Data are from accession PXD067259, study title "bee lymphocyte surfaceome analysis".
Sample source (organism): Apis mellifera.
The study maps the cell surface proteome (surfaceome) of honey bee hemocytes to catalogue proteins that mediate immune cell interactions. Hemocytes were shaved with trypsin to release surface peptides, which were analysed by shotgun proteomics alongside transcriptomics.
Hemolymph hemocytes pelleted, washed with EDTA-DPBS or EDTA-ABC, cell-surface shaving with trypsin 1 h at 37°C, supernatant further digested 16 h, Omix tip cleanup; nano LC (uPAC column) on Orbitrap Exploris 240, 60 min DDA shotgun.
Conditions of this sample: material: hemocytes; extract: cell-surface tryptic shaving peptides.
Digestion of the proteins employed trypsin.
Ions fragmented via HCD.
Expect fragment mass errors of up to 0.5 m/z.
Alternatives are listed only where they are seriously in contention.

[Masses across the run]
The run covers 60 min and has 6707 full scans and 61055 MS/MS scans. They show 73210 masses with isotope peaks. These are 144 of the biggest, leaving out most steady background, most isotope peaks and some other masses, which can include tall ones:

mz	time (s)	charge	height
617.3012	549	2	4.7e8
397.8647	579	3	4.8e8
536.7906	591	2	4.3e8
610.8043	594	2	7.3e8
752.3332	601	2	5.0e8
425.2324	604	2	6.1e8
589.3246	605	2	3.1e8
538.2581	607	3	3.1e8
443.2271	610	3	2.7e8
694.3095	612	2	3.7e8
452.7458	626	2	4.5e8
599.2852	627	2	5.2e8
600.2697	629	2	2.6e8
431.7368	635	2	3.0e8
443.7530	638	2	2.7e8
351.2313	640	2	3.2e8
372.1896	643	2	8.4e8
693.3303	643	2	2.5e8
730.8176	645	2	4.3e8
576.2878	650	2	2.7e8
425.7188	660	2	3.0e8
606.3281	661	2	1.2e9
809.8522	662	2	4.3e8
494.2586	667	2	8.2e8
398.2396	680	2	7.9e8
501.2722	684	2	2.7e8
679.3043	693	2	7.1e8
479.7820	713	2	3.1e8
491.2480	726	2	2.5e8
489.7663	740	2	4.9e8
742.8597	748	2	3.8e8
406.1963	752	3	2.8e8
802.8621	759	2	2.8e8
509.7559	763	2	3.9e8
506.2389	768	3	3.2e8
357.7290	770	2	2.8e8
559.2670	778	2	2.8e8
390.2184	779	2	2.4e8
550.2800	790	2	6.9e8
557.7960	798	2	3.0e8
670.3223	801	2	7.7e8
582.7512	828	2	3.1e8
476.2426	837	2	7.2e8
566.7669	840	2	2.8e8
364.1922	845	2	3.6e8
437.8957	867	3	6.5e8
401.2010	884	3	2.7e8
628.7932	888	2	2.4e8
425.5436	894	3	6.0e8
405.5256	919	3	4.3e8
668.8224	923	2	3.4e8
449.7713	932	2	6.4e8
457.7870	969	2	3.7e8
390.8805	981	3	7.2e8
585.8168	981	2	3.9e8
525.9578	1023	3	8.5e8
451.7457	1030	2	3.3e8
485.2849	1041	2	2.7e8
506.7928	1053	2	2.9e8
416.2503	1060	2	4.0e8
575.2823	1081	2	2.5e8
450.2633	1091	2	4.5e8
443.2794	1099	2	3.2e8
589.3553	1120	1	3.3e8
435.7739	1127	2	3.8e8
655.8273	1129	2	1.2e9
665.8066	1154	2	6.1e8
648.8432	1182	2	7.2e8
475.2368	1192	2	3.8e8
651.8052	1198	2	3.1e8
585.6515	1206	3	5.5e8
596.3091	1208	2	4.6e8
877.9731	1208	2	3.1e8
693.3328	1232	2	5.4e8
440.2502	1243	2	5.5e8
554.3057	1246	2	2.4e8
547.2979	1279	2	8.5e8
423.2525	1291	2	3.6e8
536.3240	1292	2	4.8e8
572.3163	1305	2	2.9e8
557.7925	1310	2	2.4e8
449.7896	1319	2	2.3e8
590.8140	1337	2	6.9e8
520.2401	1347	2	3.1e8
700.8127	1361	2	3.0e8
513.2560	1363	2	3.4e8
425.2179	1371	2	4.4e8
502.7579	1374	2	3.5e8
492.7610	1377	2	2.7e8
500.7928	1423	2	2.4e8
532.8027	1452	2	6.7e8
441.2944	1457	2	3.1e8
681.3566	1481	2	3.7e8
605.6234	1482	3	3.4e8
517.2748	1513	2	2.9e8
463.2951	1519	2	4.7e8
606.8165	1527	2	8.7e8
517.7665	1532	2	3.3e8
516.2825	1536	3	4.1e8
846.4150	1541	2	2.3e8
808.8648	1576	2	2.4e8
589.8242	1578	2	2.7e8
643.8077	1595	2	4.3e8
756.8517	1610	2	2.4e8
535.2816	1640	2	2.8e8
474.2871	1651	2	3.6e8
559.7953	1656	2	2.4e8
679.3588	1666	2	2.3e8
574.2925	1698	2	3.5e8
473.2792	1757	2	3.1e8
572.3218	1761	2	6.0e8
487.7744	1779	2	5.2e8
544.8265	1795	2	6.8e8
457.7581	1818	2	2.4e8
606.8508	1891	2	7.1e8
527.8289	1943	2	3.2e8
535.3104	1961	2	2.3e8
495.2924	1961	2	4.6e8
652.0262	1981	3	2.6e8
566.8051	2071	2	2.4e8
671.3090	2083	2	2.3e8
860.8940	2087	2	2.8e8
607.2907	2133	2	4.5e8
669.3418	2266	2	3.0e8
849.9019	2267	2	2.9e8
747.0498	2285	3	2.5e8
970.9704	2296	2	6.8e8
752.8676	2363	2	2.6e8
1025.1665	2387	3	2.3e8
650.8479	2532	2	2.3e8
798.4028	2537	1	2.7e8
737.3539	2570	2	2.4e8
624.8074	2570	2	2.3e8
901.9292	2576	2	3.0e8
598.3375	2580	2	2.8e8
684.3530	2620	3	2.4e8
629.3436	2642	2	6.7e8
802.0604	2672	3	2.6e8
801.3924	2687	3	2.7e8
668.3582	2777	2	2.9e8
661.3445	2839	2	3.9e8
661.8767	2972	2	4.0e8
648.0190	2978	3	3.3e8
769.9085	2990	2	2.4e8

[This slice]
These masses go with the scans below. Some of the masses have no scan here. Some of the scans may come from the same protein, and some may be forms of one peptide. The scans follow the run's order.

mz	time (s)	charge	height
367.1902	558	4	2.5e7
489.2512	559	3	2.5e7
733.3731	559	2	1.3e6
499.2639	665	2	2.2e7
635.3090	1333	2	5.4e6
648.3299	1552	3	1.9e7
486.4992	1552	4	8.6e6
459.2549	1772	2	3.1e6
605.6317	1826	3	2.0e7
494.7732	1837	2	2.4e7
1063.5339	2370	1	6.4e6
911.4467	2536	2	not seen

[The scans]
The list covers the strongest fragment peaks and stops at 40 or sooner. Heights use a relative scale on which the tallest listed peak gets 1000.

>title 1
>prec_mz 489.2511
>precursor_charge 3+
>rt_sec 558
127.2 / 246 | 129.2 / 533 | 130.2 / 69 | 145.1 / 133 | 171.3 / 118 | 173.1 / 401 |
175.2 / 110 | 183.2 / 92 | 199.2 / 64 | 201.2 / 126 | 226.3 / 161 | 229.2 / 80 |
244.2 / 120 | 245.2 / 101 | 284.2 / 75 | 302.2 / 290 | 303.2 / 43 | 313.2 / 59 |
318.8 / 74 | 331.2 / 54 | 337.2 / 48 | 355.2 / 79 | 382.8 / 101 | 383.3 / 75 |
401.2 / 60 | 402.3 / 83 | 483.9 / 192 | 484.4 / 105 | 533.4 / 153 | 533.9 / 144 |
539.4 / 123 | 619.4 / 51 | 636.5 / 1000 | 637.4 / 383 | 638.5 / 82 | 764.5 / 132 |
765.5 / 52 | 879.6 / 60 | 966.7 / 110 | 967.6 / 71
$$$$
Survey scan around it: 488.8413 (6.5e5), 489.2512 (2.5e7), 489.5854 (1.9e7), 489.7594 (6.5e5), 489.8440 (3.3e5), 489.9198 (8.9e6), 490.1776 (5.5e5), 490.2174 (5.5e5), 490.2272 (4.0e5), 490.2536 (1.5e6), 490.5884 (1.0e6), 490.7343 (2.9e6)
Explained peaks: y1 +R 175.2 | y3 +NI 402.3 | y4 +H 539.4 | y5 +P 636.5 | y5++ 318.8 | y6 +K 764.5 | y6++ 382.8 | y7 +D 879.6 | y8 +S 966.7 | y8++ 483.9 | b2 +GD 173.1 | b3 +E 302.2 | b4 +V 401.2 | b4++ 201.2 | y5-NH3 619.4 | b3-H2O 284.2 | a2 145.1 | y5 13C 637.4 | y6 13C 765.5 | y8 13C 967.6
Hits: {"GDEVVSDKPHNIR": "99%"}

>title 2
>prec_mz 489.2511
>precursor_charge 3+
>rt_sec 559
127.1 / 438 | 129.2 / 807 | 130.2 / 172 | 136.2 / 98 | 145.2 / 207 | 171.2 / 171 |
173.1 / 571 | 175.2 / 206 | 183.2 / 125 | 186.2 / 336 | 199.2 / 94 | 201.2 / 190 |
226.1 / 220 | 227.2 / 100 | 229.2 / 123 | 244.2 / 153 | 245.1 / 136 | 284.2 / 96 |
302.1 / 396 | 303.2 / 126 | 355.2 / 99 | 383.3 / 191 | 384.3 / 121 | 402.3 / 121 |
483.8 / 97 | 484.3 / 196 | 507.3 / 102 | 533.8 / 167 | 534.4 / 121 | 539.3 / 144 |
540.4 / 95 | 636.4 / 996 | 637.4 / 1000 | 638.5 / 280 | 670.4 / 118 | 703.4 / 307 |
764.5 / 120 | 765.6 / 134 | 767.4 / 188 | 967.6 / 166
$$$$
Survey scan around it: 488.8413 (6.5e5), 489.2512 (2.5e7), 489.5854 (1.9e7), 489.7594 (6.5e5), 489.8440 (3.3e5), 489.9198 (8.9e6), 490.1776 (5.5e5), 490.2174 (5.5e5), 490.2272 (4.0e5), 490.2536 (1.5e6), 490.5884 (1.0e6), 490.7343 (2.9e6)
Same precursor as scan 1 and at about the same time. The peaks in common include that scan's b2, b3, y1, y3, y4, y5, y6 and y8++.
Explained peaks: y1 +R 175.2 | y3 +NI 402.3 | y4 +H 539.3 | y5 +P 636.4 | y6 +K 764.5 | y8++ +SD 483.8 | b2 +GD 173.1 | b3 +E 302.1 | b3-H2O 284.2 | b12-H2O++ 637.4
Hits: {"GDEVVSDKPHNIR": "99%"}

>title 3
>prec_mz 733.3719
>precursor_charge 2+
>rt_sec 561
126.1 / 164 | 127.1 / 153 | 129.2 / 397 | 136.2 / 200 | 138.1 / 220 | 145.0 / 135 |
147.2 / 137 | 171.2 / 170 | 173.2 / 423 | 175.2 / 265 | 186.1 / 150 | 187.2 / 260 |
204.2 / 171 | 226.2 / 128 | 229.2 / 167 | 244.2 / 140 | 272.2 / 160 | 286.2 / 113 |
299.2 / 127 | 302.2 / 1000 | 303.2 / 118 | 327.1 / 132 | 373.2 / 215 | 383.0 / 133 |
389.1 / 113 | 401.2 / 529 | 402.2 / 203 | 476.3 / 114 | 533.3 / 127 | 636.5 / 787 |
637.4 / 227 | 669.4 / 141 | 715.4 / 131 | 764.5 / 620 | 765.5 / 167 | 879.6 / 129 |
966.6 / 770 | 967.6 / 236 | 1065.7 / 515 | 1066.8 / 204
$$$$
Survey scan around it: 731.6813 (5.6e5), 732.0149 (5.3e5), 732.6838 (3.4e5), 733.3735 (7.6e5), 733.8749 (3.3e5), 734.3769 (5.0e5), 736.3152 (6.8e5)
The same neutral mass as scan 1, in a different charge state and at about the same time. Shared peaks include that scan's b3, b4, y1, y5, y6, y6++, y7 and y8.
Explained peaks: y1 +R 175.2 | y5 636.5 | y6 +K 764.5 | y6++ 383.0 | y7 +D 879.6 | y8 +S 966.6 | y9 +V 1065.7 | b2 +GD 173.2 | b3 +E 302.2 | b4 +V 401.2 | a2 145.0 | a4 373.2 | y5 13C 637.4 | y6 13C 765.5 | y8 13C 967.6 | y9 13C 1066.8
Hits: {"GDEVVSDKPHNIR": "99%"}

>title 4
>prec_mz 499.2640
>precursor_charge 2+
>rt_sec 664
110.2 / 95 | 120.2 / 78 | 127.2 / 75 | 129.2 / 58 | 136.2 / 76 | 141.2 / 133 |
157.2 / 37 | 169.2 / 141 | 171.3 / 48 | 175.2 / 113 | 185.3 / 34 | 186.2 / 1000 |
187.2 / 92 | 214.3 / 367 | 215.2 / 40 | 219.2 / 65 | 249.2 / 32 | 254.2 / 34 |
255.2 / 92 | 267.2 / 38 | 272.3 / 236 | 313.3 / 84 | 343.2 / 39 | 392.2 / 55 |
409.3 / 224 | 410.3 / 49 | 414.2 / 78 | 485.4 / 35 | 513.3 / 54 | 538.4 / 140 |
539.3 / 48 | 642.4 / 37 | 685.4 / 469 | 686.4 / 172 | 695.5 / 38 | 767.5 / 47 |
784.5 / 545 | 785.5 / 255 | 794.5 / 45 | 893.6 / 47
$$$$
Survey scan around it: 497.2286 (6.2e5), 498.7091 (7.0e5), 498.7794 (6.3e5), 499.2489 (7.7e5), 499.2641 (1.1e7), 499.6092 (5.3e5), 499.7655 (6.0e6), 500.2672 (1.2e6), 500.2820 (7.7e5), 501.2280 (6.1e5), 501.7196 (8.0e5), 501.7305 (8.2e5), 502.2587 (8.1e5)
Explained peaks: y1 +R 175.2 | y2 +P 272.3 | y3 +H 409.3 | y4 +E 538.4 | y5 +F 685.4 | y5++ 343.2 | y6 +V 784.5 | b2 +NV 214.3 | b3 +V 313.3 | y1-H2O 157.2 | y2-H2O 254.2 | y2-NH3 255.2 | y3-NH3 392.2 | y6-NH3 767.5 | a2 186.2 | imm. H 110.2 | imm. F 120.2 | y3 13C 410.3 | y4 13C 539.3 | y5 13C 686.4 | y6 13C 785.5
Hits: {"NVVFEHPR": "99%"}

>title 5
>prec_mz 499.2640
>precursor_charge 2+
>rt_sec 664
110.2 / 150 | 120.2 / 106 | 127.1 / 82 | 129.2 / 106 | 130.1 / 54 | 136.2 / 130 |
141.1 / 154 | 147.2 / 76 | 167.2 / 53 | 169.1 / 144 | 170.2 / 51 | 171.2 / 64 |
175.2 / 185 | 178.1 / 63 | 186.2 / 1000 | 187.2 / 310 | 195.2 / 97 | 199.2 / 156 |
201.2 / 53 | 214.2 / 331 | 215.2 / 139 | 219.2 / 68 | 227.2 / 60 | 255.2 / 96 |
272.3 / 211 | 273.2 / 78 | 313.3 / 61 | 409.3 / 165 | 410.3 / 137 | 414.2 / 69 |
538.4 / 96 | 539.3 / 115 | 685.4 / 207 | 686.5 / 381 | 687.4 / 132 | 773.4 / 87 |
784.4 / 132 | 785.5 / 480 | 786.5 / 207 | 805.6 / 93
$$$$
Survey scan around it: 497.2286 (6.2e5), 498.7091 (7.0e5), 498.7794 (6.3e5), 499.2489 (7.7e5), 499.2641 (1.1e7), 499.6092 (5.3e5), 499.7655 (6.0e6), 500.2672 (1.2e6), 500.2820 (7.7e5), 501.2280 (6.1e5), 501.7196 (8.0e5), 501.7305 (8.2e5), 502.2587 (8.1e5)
Same precursor as scan 4 and at about the same time. Recurring here: that scan's b2, b3, y1, y2, y3, y4, y5 and y6.
Explained peaks: y1 +R 175.2 | y2 +P 272.3 | y3 +H 409.3 | y4 +E 538.4 | y5 +F 685.4 | y6 +V 784.4 | b2 +NV 214.2 | b3 +V 313.3 | y2-NH3 255.2 | a2 186.2 | imm. H 110.2 | imm. F 120.2
Hits: {"NVVFEHPR": "99%"}

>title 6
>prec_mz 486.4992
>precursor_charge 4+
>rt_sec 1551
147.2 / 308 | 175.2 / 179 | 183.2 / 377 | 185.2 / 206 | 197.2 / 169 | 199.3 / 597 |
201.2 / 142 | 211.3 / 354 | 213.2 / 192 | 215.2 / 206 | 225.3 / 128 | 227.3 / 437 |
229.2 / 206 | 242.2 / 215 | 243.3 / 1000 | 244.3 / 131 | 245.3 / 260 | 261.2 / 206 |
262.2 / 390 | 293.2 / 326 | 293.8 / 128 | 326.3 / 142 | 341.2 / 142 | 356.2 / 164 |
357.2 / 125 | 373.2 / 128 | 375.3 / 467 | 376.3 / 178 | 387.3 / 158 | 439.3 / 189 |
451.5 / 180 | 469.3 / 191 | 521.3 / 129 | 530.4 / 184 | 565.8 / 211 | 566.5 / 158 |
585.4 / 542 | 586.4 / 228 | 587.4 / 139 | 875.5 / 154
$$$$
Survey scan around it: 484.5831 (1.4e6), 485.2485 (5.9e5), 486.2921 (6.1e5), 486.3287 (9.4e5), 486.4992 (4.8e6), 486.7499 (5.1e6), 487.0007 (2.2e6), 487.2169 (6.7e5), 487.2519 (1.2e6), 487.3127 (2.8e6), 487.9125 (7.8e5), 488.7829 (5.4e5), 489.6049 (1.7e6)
Explained peaks: y1 +K 147.2 | y2 +D 262.2 | y3 +L 375.3 | y5 +PL 585.4 | y5++ 293.2 | b7++ 451.5 | b9++ +TG 530.4 | b10++ +A 565.8 | b2-NH3 213.2
Hits: {"KTFEHEETGAIDPLLDK": "99%"}

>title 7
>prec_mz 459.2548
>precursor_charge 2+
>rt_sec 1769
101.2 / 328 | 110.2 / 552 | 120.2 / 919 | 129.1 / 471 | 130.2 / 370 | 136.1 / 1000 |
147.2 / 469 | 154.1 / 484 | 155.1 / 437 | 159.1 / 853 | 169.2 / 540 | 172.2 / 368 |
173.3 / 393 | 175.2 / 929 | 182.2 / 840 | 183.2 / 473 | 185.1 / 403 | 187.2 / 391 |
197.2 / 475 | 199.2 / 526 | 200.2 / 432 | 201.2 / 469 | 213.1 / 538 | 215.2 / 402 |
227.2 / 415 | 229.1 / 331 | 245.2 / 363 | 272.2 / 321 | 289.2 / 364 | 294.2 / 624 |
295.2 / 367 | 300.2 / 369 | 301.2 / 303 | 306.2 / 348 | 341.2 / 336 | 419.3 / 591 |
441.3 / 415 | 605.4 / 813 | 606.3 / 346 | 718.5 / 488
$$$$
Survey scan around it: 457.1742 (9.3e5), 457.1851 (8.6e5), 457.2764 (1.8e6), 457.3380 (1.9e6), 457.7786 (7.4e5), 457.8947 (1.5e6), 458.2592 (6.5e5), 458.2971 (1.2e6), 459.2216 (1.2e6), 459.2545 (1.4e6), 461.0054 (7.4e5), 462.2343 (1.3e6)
Explained peaks: y1 +R 175.2 | y2 +M 306.2 | y3 +I 419.3 | y4 +W 605.4 | y5 +I 718.5 | b2-H2O 182.2 | a1 101.2 | a2 172.2 | imm. W 159.1 | y4 13C 606.3
Hits: {"QAIWIMR": "99%"}

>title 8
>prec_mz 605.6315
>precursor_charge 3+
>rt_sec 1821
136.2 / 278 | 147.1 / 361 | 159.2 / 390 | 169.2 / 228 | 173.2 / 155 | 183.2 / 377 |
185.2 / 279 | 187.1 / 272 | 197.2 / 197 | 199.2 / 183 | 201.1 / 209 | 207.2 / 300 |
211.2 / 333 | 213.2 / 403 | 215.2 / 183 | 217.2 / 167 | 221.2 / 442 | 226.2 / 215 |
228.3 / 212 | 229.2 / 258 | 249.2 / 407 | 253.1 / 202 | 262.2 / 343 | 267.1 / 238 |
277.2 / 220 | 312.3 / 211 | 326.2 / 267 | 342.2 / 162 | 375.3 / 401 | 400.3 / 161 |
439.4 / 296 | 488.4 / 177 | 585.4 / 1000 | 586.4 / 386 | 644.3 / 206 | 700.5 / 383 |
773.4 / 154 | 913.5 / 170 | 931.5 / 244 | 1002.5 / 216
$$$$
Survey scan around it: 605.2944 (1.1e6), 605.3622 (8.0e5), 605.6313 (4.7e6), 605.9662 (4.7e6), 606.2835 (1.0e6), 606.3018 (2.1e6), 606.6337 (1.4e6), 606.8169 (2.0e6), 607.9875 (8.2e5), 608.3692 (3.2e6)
Relative to scan 6, this peptide measures about 128.10 Da lighter. Shared peaks include that scan's y1, y2, y3 and y5.
Explained peaks: y1 +K 147.1 | y2 +D 262.2 | y3 +L 375.3 | y4 +L 488.4 | y5 +P 585.4 | y6 +D 700.5 | b2 +TF 249.2 | b5 +EHE 644.3 | b6 +E 773.4 | b8 +TG 931.5 | b9 +A 1002.5 | b8-H2O 913.5 | a2 221.2
Hits: {"TFEHEETGAIDPLLDK": "99%"}

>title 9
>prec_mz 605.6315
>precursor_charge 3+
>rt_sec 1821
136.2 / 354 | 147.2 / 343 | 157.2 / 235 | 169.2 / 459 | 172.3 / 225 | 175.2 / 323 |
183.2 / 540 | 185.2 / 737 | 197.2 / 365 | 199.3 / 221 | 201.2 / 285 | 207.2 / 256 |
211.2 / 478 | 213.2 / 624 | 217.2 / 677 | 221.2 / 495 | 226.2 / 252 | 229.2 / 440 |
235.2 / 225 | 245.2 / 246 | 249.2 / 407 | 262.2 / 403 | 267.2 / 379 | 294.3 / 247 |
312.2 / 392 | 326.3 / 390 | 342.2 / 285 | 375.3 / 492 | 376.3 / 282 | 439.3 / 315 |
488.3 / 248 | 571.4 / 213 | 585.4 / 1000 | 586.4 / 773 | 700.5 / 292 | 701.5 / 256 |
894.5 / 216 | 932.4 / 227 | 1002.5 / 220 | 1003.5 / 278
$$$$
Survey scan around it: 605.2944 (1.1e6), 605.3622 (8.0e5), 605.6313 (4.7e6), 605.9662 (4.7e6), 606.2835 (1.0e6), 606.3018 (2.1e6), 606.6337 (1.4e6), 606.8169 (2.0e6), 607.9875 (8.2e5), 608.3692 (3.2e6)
Same precursor as scan 8 and at about the same time. Shared peaks include scan 8's b2, b9, y1, y2, y3, y4, y5 and y6.
Explained peaks: y1 +K 147.2 | y2 +D 262.2 | y3 +L 375.3 | y4 +L 488.3 | y5 +P 585.4 | y6 +D 700.5 | b2 +TF 249.2 | b9 1002.5 | a2 221.2
Hits: {"TFEHEETGAIDPLLDK": "99%"}

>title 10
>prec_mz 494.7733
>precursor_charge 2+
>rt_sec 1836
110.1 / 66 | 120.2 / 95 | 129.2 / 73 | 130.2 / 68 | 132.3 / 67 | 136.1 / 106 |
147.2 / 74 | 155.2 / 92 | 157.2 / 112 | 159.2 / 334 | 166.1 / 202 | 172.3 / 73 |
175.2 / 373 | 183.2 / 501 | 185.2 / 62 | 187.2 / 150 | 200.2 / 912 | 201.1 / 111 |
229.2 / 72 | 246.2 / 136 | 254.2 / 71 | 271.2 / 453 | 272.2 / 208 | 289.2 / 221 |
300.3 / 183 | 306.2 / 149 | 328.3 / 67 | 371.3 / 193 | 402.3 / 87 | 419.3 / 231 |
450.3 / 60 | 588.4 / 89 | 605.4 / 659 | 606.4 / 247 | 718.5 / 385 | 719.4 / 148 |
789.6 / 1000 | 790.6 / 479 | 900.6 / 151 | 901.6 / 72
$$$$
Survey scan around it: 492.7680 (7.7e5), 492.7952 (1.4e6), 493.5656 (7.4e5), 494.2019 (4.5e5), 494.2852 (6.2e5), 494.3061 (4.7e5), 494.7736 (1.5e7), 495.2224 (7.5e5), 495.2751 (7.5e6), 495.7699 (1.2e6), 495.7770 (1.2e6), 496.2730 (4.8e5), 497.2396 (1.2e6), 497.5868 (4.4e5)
Compared with scan 7, this peptide measures about 71.04 Da heavier. Recurring here: scan 7's y1, y2, y3, y4 and y5.
Explained peaks: y1 +R 175.2 | y2 +M 306.2 | y3 +I 419.3 | y4 +W 605.4 | y5 +I 718.5 | y6 +A 789.6 | b2 +AQ 200.2 | b3 +A 271.2 | y1-H2O 157.2 | y2-NH3 289.2 | y3-NH3 402.3 | y4-NH3 588.4 | y7-NH3 900.6 | b2-NH3 183.2 | b3-NH3 254.2 | a2 172.3 | imm. W 159.2 | y4 13C 606.4 | y5 13C 719.4 | y6 13C 790.6 | y7-NH3 13C 901.6
Hits: {"AQAIWIMR": "99%"}

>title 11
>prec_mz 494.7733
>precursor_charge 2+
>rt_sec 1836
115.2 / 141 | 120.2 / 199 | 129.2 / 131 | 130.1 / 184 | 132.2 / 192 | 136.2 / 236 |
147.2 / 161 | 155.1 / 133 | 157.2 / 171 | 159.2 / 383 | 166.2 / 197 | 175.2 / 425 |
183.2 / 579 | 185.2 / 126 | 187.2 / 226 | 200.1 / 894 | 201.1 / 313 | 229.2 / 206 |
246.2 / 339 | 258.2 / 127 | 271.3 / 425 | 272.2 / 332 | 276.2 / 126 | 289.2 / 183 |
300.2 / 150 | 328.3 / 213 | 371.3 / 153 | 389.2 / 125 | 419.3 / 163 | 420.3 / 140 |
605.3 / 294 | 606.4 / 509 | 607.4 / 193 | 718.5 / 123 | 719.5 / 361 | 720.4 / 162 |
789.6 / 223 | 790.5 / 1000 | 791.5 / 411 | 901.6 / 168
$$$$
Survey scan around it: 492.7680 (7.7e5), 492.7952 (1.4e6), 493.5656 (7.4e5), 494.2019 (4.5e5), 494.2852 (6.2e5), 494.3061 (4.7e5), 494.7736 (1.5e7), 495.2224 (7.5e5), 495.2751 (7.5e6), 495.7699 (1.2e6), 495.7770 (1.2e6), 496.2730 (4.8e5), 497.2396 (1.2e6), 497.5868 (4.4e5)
The same precursor as scan 10 and at about the same time. The peaks in common include scan 10's b2, b3, y1, y3, y4, y5 and y6.
Explained peaks: y1 +R 175.2 | y3 +IM 419.3 | y4 +W 605.3 | y5 +I 718.5 | y6 +A 789.6 | b2 +AQ 200.1 | b3 +A 271.3 | y1-H2O 157.2 | y2-NH3 289.2 | b2-NH3 183.2 | imm. W 159.2
Hits: {"AQAIWIMR": "98%"}

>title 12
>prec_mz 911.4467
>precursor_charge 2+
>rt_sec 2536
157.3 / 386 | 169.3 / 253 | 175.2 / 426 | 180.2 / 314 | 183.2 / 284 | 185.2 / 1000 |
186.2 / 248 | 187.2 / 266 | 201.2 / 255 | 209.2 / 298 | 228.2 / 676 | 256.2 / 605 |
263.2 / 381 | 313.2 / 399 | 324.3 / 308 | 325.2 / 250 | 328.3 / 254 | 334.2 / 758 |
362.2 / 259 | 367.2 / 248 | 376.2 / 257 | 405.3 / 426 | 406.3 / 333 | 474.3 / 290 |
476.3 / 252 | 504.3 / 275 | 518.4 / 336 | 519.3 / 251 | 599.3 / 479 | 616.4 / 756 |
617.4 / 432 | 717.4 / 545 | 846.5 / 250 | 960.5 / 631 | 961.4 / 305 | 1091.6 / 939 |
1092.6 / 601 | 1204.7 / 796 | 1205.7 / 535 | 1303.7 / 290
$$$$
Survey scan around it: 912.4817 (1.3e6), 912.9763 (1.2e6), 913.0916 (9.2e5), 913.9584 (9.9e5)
Explained peaks: y1 +R 175.2 | y4 +QSE 519.3 | y5 +P 616.4 | y6 +T 717.4 | y7 +E 846.5 | y8 +N 960.5 | y9 +M 1091.6 | y10 +L 1204.7 | y11 +V 1303.7 | b2 +IA 185.2 | b3 +A 256.2 | b5 +FD 518.4 | a2 157.3 | a3 228.2 | b6-H2O or y5-NH3 599.3 | y8 13C 961.4 | y9 13C 1092.6
Hits: {"IAAFDVLMNETPQSER as its M+1 isotope": "99%"}

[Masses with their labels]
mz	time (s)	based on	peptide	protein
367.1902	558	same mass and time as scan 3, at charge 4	GDEVVSDKPHNIR	Larval-specific very high density lipoprotein precursor (A0A7M6UWP8)
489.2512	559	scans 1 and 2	GDEVVSDKPHNIR	Larval-specific very high density lipoprotein precursor (A0A7M6UWP8)
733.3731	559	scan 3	GDEVVSDKPHNIR	Larval-specific very high density lipoprotein precursor (A0A7M6UWP8)
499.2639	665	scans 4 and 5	NVVFEHPR	Larval-specific very high density lipoprotein precursor (A0A7M6UWP8)
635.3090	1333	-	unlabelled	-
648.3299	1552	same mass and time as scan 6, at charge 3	KTFEHEETGAIDPLLDK	Larval-specific very high density lipoprotein precursor (A0A7M6UWP8)
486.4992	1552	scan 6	KTFEHEETGAIDPLLDK	Larval-specific very high density lipoprotein precursor (A0A7M6UWP8)
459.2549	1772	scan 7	QAIWIMR	Larval-specific very high density lipoprotein precursor (A0A7M6UWP8)
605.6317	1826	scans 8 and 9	TFEHEETGAIDPLLDK	Larval-specific very high density lipoprotein precursor (A0A7M6UWP8)
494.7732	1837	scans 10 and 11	AQAIWIMR	Larval-specific very high density lipoprotein precursor (A0A7M6UWP8)
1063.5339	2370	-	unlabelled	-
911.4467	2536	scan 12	IAAFDVLMNETPQSER as its M+1 isotope	Larval-specific very high density lipoprotein precursor (A0A7M6UWP8)

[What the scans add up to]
- Scans 1, 2, 3, 4, 5, 6, 7, 8, 9, 10, 11 and 12: 7 peptides of Larval-specific very high density lipoprotein precursor (726182, A0A7M6UWP8). These scans cover residues 477-493, 536-564 and 585-600 of its 1507 residues.